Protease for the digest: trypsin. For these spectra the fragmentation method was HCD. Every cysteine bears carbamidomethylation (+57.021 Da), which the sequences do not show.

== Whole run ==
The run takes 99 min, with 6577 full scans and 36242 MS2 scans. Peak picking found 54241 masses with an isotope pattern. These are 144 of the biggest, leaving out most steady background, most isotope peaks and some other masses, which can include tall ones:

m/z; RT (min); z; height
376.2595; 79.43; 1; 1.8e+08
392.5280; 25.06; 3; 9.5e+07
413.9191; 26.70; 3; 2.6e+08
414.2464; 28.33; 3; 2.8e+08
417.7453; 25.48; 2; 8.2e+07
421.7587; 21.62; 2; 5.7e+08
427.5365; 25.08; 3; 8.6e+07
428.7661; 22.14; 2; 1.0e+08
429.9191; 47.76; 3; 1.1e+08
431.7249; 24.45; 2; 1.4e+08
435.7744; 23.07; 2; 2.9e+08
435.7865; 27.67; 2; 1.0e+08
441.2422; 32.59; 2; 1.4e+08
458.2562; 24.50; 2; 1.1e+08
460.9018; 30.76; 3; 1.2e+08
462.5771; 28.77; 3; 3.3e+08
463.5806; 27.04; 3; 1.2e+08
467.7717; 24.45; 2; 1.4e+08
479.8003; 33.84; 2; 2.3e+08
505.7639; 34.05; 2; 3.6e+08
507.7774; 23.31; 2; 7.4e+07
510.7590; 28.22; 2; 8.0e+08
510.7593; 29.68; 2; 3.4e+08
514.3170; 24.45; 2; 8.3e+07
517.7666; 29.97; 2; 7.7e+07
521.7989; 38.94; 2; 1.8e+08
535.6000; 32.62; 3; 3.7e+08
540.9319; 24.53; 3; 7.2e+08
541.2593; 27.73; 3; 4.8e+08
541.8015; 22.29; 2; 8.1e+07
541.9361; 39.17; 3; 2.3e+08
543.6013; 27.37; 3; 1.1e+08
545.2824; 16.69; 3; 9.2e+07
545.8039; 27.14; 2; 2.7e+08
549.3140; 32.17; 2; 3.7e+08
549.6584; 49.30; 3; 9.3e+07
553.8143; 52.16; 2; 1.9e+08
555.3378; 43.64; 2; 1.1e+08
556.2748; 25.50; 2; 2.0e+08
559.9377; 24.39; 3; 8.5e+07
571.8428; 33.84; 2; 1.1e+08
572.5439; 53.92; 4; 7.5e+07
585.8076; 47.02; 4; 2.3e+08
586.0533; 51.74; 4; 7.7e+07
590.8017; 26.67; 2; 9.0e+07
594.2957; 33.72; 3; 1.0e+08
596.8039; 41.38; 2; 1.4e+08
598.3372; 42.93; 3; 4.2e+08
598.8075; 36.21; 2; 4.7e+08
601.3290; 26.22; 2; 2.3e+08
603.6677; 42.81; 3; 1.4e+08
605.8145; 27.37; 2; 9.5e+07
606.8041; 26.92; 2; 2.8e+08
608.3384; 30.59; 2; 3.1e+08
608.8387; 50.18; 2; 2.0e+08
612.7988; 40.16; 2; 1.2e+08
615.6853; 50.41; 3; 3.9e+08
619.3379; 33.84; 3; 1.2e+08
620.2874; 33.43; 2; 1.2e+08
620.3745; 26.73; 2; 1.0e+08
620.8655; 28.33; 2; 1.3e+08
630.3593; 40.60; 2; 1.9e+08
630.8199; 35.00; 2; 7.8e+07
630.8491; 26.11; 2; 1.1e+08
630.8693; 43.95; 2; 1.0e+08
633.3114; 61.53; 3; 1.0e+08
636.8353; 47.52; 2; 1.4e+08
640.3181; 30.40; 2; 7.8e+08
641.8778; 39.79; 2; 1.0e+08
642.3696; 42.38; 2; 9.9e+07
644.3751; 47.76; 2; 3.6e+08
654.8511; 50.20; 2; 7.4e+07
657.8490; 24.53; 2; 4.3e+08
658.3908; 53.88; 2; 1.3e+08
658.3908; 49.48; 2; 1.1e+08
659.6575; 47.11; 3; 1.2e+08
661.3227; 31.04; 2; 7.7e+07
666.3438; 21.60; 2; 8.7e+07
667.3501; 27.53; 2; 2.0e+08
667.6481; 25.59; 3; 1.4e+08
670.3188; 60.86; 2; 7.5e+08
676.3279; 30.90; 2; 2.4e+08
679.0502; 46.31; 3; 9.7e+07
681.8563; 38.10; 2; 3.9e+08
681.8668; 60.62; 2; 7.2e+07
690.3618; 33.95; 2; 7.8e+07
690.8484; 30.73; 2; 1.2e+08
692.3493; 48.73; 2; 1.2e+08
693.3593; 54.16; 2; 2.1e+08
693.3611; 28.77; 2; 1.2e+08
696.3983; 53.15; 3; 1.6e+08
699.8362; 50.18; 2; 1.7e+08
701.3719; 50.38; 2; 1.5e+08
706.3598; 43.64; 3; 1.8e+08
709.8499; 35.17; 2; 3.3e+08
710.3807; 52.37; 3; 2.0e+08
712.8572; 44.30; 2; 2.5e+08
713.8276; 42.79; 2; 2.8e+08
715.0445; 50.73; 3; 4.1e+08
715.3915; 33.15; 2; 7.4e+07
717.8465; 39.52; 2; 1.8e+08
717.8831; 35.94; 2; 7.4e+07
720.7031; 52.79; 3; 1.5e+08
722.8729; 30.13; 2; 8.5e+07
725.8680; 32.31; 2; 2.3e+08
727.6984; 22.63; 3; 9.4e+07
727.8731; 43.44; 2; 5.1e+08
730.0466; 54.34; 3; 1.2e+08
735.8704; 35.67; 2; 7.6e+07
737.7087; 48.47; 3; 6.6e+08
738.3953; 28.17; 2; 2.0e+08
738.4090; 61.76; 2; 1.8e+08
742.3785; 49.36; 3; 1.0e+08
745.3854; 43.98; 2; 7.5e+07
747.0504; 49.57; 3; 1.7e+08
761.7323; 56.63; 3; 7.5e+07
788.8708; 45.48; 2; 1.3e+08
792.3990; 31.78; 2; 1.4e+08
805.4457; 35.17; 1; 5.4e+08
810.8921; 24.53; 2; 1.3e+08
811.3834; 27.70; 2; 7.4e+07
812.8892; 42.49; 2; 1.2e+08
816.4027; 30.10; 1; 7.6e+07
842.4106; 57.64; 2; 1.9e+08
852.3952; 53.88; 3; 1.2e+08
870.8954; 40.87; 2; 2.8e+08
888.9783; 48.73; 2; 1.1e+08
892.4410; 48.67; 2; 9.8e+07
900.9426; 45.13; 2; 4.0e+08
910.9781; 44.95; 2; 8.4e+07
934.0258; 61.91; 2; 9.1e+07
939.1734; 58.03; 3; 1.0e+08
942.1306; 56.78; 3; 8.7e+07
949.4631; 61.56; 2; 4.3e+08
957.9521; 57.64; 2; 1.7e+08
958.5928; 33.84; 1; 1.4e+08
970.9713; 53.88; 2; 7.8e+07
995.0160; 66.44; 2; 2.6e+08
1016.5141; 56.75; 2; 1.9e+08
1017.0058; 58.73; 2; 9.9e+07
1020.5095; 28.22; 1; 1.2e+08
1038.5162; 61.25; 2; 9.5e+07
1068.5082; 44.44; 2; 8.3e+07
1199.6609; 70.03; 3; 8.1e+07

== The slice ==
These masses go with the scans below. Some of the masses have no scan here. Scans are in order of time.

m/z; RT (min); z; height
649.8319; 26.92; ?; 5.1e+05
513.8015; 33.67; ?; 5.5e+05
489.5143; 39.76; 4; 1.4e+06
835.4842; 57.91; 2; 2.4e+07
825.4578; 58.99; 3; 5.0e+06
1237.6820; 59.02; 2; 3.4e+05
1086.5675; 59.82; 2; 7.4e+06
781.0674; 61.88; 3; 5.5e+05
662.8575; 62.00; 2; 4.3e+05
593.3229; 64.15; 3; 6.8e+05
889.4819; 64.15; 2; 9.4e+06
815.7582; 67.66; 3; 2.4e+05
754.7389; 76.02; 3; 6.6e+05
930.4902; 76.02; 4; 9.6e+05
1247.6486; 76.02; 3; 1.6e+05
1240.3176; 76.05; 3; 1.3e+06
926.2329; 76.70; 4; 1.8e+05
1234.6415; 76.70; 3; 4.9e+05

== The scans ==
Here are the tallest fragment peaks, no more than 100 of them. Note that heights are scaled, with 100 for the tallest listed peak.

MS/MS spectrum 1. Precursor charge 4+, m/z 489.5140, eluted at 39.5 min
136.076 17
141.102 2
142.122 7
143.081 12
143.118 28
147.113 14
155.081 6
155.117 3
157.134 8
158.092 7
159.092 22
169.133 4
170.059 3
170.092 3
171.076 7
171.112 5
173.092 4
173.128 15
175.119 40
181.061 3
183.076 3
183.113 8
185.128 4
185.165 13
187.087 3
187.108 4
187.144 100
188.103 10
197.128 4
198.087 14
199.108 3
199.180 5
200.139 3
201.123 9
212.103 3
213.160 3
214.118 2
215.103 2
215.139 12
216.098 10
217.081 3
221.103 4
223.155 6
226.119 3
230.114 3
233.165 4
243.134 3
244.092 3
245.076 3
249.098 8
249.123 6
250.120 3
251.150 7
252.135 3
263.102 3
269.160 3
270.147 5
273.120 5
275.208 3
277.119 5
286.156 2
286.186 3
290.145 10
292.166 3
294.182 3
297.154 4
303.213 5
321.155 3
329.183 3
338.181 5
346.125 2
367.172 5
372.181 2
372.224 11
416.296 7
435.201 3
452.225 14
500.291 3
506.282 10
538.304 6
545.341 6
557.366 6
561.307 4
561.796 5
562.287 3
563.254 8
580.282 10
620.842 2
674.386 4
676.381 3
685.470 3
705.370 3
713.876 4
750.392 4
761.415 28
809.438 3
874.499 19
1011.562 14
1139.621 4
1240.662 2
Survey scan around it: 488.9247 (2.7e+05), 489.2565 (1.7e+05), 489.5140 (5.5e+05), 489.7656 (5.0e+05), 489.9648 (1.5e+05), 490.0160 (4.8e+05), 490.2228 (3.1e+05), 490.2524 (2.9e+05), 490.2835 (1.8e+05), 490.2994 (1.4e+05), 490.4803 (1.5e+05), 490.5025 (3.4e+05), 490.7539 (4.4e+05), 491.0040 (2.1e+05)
Best candidate: TLNTVWTQHLSEEIKR [0.99]
Assigned peaks: 175.119: y1 | 303.213: y2 | 416.296: y3 | 545.341: y4 | 674.386: y5 | 761.415: y6 | 874.499: y7 | 1011.562: y8 | 506.282: y8^2+ | 1139.621: y9 | 1240.662: y10 | 620.842: y10^2+ | 713.876: y11^2+ | 215.139: b2 | 329.183: b3 | 158.092: y1-17 | 286.186: y2-17 | 200.139: y3-17^2+ | 561.307: y9-18^2+ | 561.796: y9-17^2+ | 705.370: y11-17^2+ | 197.128: b2-18 | 187.144: a2 | 173.128: TV-28 internal | 183.113: TV-18 internal | 188.103: NT-28 internal | 198.087: NT-18 internal | 201.123: TV internal | 212.103: TQ-18 internal | 216.098: NT internal | 217.081: SE internal | 223.155: HL-28 internal | 230.114: TQ internal | 243.134: EI internal | 251.150: HL internal | 286.156: VW internal | 338.181: HLS internal | 346.125: SEE internal | 367.172: TQH internal | 159.092: imm W

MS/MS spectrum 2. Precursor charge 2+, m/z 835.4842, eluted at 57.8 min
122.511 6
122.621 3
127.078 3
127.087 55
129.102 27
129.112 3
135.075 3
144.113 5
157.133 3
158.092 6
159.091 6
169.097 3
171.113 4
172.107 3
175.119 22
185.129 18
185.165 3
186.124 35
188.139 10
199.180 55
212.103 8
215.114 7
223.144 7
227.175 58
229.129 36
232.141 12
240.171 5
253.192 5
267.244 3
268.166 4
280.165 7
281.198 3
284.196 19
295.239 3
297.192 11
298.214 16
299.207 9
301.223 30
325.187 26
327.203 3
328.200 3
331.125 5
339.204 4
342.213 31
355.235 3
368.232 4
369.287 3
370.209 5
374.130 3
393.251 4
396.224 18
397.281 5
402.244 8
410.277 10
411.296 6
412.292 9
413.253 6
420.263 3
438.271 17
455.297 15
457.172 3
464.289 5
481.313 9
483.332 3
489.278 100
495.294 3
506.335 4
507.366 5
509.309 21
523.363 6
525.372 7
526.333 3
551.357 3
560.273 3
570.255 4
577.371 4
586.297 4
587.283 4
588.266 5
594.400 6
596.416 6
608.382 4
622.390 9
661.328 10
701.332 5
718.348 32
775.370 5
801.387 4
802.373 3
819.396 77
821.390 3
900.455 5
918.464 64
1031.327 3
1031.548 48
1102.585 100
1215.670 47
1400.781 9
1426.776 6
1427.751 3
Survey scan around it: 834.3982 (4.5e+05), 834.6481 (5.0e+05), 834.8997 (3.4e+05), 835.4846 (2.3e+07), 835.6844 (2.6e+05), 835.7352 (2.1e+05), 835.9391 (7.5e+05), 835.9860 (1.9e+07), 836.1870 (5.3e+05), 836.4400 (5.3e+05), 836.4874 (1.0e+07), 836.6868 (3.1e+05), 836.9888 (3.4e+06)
Best candidate: LRGKVALITGGDSGIGR [0.85]
Assigned peaks: 175.119: y1 | 232.141: y2 | 402.244: y4 | 489.278: y5 | 661.328: y7 | 718.348: y8 | 819.396: y9 | 1215.670: y13 | 1400.781: y15 | 158.092: y1-17 | 215.114: y2-17 | 328.200: y3-17 | 586.297: y6-18 | 587.283: y6-17 | 801.387: y9-18 | 802.373: y9-17 | 284.196: VAL internal | 298.214: ALI internal | 299.207: KVA internal | 331.125: TGGD internal | 397.281: VALI internal | 412.292: KVAL internal | 129.112: imm R

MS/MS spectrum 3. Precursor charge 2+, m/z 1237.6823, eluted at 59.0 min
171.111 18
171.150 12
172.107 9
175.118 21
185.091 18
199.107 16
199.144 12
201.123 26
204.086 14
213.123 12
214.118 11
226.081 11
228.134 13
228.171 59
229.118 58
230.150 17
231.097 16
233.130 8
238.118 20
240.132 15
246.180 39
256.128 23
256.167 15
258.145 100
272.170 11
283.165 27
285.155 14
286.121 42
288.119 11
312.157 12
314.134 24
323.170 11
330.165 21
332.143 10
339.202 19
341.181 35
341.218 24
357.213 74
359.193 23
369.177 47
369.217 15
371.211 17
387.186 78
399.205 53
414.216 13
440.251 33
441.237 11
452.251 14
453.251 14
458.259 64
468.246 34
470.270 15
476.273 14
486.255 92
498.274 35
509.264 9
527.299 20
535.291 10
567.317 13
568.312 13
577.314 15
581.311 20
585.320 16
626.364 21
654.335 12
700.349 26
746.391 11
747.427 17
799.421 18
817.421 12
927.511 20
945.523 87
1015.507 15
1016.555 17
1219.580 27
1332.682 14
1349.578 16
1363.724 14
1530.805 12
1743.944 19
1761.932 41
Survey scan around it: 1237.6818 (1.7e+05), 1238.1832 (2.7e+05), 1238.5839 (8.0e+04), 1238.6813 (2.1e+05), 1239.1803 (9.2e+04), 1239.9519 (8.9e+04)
Best candidate: VETGVVKPGMLVTFAPTGLTTEVK [0.98]
Assigned peaks: 246.180: y2 | 476.273: y4 | 577.314: y5 | 747.427: y7 | 945.523: y9 | 1016.555: y10 | 1363.724: y13 | 1761.932: y17 | 229.118: b2 | 330.165: b3 | 387.186: b4 | 486.255: b5 | 585.320: b6 | 228.171: y2-18 | 357.213: y3-18 | 458.259: y4-18 | 927.511: y9-18 | 1743.944: y17-18 | 312.157: b3-18 | 369.177: b4-18 | 468.246: b5-18 | 567.317: b6-18 | 201.123: a2 | 359.193: a4 | 171.111: GL internal | 171.150: VV-28 internal | 199.107: PT internal | 199.144: VV internal | 231.097: ET internal | 238.118: PTG-18 internal | 240.132: TGV-18 internal | 256.128: PTG internal | 256.167: GVV internal | 258.145: TGV internal | 286.121: PGM internal | 288.119: ETG internal | 314.134: TTE-18 internal | 332.143: TTE internal | 399.205: PGML internal | 414.216: KPGM internal | 498.274: PGMLV internal

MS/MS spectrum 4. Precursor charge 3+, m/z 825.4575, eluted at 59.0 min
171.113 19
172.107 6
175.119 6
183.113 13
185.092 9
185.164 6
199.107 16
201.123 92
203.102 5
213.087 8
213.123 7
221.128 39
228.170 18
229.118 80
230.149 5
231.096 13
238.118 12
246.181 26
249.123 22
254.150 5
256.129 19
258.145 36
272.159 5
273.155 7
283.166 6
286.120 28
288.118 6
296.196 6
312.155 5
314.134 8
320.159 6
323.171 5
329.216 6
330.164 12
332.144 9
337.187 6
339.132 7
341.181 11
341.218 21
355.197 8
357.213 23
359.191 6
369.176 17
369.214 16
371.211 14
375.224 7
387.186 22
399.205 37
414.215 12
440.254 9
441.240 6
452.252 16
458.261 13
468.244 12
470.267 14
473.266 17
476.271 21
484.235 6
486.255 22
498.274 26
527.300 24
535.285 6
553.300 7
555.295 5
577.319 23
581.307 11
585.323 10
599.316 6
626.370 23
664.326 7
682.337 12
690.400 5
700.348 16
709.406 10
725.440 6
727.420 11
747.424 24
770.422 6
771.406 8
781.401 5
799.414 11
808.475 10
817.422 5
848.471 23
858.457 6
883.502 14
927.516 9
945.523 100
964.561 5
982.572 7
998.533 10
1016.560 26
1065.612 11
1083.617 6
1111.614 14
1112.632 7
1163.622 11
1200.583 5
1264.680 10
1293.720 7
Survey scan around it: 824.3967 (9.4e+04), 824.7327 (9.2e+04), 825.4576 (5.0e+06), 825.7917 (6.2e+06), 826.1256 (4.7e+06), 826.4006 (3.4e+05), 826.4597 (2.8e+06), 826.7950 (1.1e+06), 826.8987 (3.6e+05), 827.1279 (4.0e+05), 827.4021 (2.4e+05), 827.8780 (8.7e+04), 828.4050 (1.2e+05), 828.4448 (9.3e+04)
The same neutral mass as scan 3, in a different charge state and at about the same time. Recurring here: that scan's b5, b6, y2, y4, y5, y7, y9 and y10.
Best candidate: VETGVVKPGMLVTFAPTGLTTEVK [0.95]
Assigned peaks: 246.181: y2 | 375.224: y3 | 476.271: y4 | 577.319: y5 | 690.400: y6 | 747.424: y7 | 848.471: y8 | 945.523: y9 | 473.266: y9^2+ | 1016.560: y10 | 1163.622: y11 | 1264.680: y12 | 229.118: b2 | 330.164: b3 | 387.186: b4 | 486.255: b5 | 585.323: b6 | 357.213: b7^2+ | 998.533: b10 | 1111.614: b11 | 228.170: y2-18 | 458.261: y4-18 | 927.516: y9-18 | 312.155: b3-18 | 369.176: b4-18 | 468.244: b5-18 | 1293.720: b13-18 | 201.123: a2 | 359.191: a4 | 1083.617: a11 | 171.113: GL internal | 185.092: TT-18 internal | 199.107: PT internal | 203.102: TT internal | 213.087: ET-18 internal | 221.128: TF-28 internal | 231.096: ET internal | 238.118: PTG-18 internal | 249.123: TF internal | 254.150: TGL-18 internal | 256.129: PTG internal | 258.145: TGV internal | 272.159: TGL internal | 286.120: PGM internal | 288.118: ETG internal | 314.134: TTE-18 internal | 320.159: TFA internal | 332.144: TTE internal | 369.214: PTGL internal | 399.205: PGML internal | 414.215: KPGM internal | 498.274: PGMLV internal

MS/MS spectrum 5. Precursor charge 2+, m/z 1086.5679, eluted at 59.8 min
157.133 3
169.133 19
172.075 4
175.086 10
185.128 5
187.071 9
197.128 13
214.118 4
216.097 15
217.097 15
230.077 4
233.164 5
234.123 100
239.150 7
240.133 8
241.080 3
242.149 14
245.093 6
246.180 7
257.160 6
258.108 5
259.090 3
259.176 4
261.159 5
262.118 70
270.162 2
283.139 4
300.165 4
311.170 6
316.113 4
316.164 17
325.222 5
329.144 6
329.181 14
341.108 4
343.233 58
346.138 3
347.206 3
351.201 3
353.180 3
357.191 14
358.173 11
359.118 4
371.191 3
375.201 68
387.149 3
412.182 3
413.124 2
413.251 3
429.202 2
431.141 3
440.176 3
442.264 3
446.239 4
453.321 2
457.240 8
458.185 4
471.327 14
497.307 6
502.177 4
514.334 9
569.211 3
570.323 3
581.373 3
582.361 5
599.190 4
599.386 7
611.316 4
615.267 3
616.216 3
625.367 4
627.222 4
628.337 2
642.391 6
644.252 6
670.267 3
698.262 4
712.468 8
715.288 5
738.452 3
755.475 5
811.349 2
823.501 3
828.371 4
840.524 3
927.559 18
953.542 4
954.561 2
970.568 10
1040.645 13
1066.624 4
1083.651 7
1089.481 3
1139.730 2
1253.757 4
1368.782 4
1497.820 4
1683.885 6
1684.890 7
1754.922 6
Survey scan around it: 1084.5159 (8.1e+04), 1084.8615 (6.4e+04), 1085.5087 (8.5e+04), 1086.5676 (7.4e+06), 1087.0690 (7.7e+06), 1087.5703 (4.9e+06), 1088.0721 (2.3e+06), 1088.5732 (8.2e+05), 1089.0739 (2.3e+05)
Best candidate: unknown

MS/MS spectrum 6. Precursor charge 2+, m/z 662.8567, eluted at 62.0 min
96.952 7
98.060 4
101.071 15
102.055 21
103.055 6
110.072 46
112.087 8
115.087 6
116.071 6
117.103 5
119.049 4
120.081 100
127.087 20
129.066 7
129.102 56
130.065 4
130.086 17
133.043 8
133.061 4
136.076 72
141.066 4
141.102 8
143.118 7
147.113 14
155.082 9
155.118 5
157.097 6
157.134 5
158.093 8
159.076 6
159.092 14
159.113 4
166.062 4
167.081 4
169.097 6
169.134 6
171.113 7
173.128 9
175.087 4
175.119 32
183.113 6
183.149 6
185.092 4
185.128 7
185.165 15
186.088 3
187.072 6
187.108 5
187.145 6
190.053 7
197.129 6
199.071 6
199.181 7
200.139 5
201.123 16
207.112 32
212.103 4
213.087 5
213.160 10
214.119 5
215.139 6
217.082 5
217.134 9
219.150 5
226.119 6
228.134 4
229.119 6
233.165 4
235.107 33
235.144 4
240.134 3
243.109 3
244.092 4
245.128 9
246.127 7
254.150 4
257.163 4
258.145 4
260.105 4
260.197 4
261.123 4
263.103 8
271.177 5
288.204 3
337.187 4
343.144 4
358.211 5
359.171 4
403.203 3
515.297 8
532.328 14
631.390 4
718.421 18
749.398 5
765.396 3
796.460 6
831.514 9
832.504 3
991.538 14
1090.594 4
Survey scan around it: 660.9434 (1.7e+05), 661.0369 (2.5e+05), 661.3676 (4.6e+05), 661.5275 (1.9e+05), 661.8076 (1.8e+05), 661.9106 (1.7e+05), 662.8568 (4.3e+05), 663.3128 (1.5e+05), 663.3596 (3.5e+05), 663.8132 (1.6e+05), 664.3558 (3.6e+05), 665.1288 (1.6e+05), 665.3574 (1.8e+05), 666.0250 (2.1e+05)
Best candidate: AYVCLSVPFLR [0.99]
Assigned peaks: 175.119: y1 | 288.204: y2 | 532.328: y4 | 631.390: y5 | 718.421: y6 | 831.514: y7 | 991.538: y8 | 1090.594: y9 | 235.107: b2 | 158.093: y1-17 | 271.177: y2-17 | 515.297: y4-17 | 207.112: a2 | 358.211: PFL internal | 112.087: imm R-17 | 120.081: imm F | 133.043: imm C(cam) | 136.076: imm Y

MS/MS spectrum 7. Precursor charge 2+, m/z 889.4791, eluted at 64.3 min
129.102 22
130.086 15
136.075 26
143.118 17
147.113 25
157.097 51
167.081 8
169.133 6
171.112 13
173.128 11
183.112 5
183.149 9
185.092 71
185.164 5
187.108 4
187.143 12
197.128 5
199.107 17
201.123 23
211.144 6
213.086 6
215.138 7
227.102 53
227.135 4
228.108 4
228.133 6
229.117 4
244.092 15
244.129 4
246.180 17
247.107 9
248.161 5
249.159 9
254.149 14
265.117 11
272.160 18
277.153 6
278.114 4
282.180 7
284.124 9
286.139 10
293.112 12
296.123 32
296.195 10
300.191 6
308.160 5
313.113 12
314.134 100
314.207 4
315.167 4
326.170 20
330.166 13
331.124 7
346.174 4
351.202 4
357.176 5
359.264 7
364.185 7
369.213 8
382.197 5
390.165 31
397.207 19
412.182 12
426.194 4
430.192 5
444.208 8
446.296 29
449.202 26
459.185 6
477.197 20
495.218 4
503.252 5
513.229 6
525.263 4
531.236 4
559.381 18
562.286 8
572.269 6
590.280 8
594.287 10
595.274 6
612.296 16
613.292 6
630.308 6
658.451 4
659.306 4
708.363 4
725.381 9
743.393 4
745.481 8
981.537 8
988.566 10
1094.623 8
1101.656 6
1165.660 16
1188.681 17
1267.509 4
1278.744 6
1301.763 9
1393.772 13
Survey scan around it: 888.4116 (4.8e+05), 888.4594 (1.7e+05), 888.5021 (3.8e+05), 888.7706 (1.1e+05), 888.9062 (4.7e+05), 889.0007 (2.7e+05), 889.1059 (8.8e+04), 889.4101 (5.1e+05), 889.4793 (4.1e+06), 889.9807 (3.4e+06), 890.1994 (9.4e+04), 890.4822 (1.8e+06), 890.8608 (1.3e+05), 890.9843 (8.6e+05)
Best candidate: SPEYLSLNESVISLVK [0.99]
Assigned peaks: 147.113: y1 | 246.180: y2 | 359.264: y3 | 446.296: y4 | 559.381: y5 | 658.451: y6 | 745.481: y7 | 988.566: y9 | 1101.656: y10 | 1188.681: y11 | 1301.763: y12 | 185.092: b2 | 314.134: b3 | 477.197: b4 | 590.280: b5 | 129.102: y1-18 | 130.086: y1-17 | 167.081: b2-18 | 296.123: b3-18 | 459.185: b4-18 | 572.269: b5-18 | 659.306: b6-18 | 157.097: a2 | 286.139: a3 | 449.202: a4 | 562.286: a5 | 173.128: LS-28 internal | 183.112: LS-18 internal | 187.108: SV internal | 199.107: PE-28 internal | 201.123: LS internal | 227.102: PE internal | 228.133: LN internal | 244.092: NE internal | 249.159: YL-28 internal | 265.117: EY-28 internal | 277.153: YL internal | 282.180: SVI-18 internal | 293.112: EY internal | 296.195: LSL-18 internal | 300.191: SVI internal | 313.113: NES-18 internal | 314.207: LSL internal | 315.167: SLN internal | 331.124: NES internal | 346.174: YLS-18 internal | 357.176: LNE internal | 364.185: YLS internal | 390.165: PEY internal | 430.192: NESV internal | 444.208: SLNE internal | 503.252: PEYL internal | 136.075: imm Y | 228.108: PE internal 13C

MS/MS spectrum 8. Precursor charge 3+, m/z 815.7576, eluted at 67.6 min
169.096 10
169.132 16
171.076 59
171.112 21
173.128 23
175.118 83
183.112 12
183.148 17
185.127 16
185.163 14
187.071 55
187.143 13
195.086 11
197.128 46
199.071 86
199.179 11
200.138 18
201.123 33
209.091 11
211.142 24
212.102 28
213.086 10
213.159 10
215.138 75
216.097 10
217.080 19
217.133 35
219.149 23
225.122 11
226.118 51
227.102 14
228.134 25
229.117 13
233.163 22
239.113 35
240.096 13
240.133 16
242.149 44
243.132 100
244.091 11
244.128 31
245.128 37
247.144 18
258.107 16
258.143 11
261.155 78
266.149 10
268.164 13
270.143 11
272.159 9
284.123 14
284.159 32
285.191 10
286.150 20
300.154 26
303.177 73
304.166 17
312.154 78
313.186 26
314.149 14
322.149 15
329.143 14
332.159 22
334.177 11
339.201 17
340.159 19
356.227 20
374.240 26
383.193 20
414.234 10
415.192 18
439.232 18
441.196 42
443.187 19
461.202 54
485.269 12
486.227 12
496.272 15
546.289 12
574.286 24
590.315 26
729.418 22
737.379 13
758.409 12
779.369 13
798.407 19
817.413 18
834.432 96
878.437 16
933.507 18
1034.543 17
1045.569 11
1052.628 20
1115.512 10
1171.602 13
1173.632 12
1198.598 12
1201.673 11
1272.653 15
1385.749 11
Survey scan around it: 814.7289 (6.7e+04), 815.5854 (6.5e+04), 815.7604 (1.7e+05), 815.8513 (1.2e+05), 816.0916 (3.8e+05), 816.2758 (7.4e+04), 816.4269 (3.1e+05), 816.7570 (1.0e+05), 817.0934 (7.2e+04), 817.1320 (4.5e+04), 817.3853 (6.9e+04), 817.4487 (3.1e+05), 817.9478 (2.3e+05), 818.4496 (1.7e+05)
Best candidate: NGELELEKFITHTVPFSEINK [0.99]
Assigned peaks: 261.155: y2 | 374.240: y3 | 590.315: y5 | 737.379: y6 | 834.432: y7 | 933.507: y8 | 1034.543: y9 | 1171.602: y10 | 1272.653: y11 | 1385.749: y12 | 1173.632: b10 | 244.128: y2-17 | 356.227: y3-18 | 485.269: y4-18 | 817.413: y7-17 | 758.409: y13-17^2+

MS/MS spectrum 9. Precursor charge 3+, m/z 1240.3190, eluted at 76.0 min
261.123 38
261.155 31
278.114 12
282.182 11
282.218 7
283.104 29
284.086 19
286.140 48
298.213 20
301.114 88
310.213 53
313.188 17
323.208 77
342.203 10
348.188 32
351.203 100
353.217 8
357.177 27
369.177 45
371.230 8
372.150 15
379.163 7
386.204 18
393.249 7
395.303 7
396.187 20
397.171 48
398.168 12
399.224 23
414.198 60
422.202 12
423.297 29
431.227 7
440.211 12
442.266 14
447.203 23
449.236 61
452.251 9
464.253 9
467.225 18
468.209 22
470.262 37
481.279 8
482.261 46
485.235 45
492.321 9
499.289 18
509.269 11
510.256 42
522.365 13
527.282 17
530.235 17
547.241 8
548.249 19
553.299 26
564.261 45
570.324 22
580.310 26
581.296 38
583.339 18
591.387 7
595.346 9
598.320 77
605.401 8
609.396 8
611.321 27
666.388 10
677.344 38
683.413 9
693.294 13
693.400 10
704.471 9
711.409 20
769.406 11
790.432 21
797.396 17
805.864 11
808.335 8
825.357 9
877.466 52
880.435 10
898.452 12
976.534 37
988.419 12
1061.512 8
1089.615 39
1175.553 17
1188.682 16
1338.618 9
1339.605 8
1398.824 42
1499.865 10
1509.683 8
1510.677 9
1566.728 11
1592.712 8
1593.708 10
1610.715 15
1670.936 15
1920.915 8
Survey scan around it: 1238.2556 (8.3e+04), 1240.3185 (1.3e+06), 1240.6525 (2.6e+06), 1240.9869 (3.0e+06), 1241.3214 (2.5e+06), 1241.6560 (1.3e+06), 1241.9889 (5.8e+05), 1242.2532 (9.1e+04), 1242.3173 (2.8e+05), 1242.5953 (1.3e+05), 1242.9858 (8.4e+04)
Best candidate: QGDLIAIPPGVPYWTYNYGNTPLVIVSLLDTSNK [0.99]
Assigned peaks: 261.155: y2 | 348.188: y3 | 449.236: y4 | 564.261: y5 | 677.344: y6 | 790.432: y7 | 877.466: y8 | 976.534: y9 | 1089.615: y10 | 1188.682: y11 | 1398.824: y13 | 1499.865: y14 | 1670.936: y16 | 301.114: b3 | 414.198: b4 | 527.282: b5 | 598.320: b6 | 711.409: b7 | 431.227: y4-18 | 547.241: y5-17 | 283.104: b3-18 | 284.086: b3-17 | 396.187: b4-18 | 397.171: b4-17 | 509.269: b5-18 | 510.256: b5-17 | 580.310: b6-18 | 581.296: b6-17 | 693.400: b7-18 | 386.204: a4 | 499.289: a5 | 570.324: a6 | 683.413: a7 | 261.123: PY internal | 278.114: YN internal | 282.182: AIP internal | 286.140: GDL internal | 298.213: LIA internal | 310.213: PLV internal | 342.203: DLI internal | 351.203: PPGV internal | 379.163: TYN internal | 399.224: GDLI internal | 423.297: PLVI internal | 447.203: PYW internal | 522.365: PLVIV internal | 548.249: PYWT internal | 609.396: PLVIVS internal | 611.321: PPGVPY internal | 825.357: PYWTYN internal

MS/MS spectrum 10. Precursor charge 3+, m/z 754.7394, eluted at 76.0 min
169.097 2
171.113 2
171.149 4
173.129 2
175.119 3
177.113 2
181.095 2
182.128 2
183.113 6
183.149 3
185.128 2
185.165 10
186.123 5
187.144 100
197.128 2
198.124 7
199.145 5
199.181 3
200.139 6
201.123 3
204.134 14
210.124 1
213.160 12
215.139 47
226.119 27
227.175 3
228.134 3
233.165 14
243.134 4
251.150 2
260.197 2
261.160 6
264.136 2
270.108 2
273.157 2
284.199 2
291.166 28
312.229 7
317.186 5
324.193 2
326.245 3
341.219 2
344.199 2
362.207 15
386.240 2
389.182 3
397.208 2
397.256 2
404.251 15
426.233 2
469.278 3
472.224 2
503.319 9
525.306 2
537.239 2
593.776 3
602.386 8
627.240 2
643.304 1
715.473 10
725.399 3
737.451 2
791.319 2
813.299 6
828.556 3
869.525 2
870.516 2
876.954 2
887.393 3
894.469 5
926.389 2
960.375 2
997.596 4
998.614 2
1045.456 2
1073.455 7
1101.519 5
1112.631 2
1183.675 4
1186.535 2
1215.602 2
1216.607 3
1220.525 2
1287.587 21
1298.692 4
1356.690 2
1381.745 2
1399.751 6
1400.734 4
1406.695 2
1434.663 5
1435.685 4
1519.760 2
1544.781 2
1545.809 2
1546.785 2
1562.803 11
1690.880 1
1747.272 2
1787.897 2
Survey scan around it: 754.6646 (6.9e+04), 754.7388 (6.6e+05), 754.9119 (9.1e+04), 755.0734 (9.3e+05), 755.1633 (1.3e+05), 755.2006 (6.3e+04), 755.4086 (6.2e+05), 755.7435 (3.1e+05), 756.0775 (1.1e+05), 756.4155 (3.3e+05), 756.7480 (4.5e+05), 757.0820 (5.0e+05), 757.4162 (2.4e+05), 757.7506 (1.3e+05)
Best candidate: TLFLPQYTDADFILVVLSGK plus a sodium ion in place of a proton (+21.982 Da), site not determined [0.45] / TIFLPQYTDADFILVVLSGK and a sodium ion in place of a proton (+21.982 Da), position not fixed by the fragments [0.45]
I/L variants: identical fragment masses.
Assigned peaks under the best match: 204.134: y2 | 291.166: y3 | 404.251: y4 | 503.319: y5 | 602.386: y6 | 715.473: y7 | 828.556: y8 | 1112.631: y10 | 1183.675: y11 | 1298.692: y12 | 1399.751: y13 | 1562.803: y14 | 1690.880: y15 | 1787.897: y16 | 894.469: y16^2+ | 215.139: b2 | 362.207: b3 | 1287.587: b11 | 1434.663: b12 | 186.123: y2-18 | 273.157: y3-18 | 386.240: y4-18 | 1381.745: y13-18 | 1544.781: y14-18 | 197.128: b2-18 | 344.199: b3-18 | 187.144: a2 | 171.149: VV-28 internal | 173.129: LS-28 internal | 183.113: LS-18 internal | 185.165: LV-28 internal | 198.124: PQ-28 internal | 199.145: VV internal | 199.181: IL-28 internal | 201.123: LS internal | 213.160: LV internal | 226.119: PQ internal | 227.175: IL internal | 233.165: LF-28 internal | 261.160: LF internal | 312.229: LVV internal | 326.245: ILV internal | 389.182: PQY internal

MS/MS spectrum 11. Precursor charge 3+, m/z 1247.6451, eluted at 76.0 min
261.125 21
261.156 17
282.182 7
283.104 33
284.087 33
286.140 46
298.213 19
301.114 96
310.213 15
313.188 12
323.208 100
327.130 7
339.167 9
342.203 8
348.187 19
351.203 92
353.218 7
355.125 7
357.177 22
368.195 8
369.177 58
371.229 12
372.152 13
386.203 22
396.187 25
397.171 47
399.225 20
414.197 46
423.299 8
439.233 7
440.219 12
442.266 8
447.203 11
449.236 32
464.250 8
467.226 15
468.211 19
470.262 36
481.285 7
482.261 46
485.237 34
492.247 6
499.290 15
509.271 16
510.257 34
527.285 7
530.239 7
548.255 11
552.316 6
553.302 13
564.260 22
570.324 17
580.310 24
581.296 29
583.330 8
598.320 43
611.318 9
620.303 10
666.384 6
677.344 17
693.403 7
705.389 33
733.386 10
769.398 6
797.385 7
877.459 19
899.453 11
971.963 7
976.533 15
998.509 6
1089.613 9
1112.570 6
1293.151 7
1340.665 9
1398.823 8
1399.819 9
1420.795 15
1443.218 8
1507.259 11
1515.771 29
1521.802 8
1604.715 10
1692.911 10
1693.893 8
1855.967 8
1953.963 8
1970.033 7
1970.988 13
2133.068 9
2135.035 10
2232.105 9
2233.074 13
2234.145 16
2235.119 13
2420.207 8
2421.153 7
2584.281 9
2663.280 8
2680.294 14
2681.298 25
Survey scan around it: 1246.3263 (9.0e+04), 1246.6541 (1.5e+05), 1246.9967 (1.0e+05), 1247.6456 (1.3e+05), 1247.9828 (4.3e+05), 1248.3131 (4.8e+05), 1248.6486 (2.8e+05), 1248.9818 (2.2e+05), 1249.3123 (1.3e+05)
Best candidate: not identified

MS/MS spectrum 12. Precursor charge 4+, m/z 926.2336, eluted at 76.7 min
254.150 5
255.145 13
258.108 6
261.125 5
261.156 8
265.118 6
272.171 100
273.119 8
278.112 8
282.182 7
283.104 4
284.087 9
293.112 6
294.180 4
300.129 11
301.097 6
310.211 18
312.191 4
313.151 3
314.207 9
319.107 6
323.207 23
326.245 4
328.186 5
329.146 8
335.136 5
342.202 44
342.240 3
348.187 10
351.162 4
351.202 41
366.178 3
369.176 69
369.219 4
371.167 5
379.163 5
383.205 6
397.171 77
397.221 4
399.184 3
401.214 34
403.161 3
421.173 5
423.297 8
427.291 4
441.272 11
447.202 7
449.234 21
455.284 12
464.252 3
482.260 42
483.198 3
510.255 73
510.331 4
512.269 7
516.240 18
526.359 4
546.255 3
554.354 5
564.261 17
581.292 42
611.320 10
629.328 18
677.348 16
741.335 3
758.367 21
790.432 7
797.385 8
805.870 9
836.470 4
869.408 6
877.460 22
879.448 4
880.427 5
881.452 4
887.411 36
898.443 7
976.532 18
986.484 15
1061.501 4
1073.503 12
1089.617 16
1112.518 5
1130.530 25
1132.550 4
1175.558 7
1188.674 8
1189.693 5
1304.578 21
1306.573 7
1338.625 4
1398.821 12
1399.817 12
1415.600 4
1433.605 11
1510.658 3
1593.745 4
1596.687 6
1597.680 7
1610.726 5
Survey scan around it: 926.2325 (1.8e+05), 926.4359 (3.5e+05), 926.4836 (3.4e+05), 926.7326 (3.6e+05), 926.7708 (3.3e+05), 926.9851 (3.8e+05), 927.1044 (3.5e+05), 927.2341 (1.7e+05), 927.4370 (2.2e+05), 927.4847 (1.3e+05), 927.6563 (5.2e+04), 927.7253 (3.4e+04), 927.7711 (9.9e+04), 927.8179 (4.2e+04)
Against scan 9, this peptide measures about 17.03 Da lighter. Recurring here: that scan's y5, y6, y7, y8, y9, y10, y11 and y13. Shifted by that mass: that scan's b3 to 284.087, b4 to 397.171, b5 to 510.255, b6 to 581.292.
Best candidate: (-17.03)-QGDLIAIPPGVPYWTYNYGNTPLVIVSLLDTSNK [0.90]
Assigned peaks: 261.156: y2 | 348.187: y3 | 449.234: y4 | 564.261: y5 | 677.348: y6 | 790.432: y7 | 877.460: y8 | 976.532: y9 | 1089.617: y10 | 1188.674: y11 | 1398.821: y13 | 284.087: b3 | 397.171: b4 | 510.255: b5 | 581.292: b6 | 546.255: y5-18 | 379.163: b4-18 | 369.176: a4 | 482.260: a5 | 254.150: PGV internal | 273.119: GNT internal | 282.182: AIP internal | 294.180: TPL-18 internal | 310.211: PLV internal | 312.191: TPL internal | 313.151: NTP internal | 314.207: SLL internal | 326.245: LVI internal | 335.136: NYG internal | 342.202: DLI internal | 351.202: PPGV internal | 423.297: PLVI internal | 447.202: PYW internal | 611.320: PPGVPY internal | 1399.817: y13 13C

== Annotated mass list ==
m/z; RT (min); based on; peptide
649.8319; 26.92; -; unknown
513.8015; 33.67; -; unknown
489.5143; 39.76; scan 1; TLNTVWTQHLSEEIKR
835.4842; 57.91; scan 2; LRGKVALITGGDSGIGR
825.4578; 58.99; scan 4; VETGVVKPGMLVTFAPTGLTTEVK
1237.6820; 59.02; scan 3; VETGVVKPGMLVTFAPTGLTTEVK
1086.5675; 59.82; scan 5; unknown
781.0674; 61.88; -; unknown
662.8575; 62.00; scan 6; AYVCLSVPFLR
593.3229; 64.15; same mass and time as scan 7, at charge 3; SPEYLSLNESVISLVK
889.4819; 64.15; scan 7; SPEYLSLNESVISLVK
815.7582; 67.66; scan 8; NGELELEKFITHTVPFSEINK
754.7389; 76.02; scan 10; TLFLPQYTDADFILVVLSGK and a sodium ion in place of a proton (+21.982 Da), position not fixed by the fragments (I or L uncertain)
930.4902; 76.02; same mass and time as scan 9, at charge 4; QGDLIAIPPGVPYWTYNYGNTPLVIVSLLDTSNK
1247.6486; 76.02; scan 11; unknown
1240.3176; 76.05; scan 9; QGDLIAIPPGVPYWTYNYGNTPLVIVSLLDTSNK
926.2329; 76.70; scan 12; (-17.03)-QGDLIAIPPGVPYWTYNYGNTPLVIVSLLDTSNK
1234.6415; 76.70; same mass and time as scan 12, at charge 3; (-17.03)-QGDLIAIPPGVPYWTYNYGNTPLVIVSLLDTSNK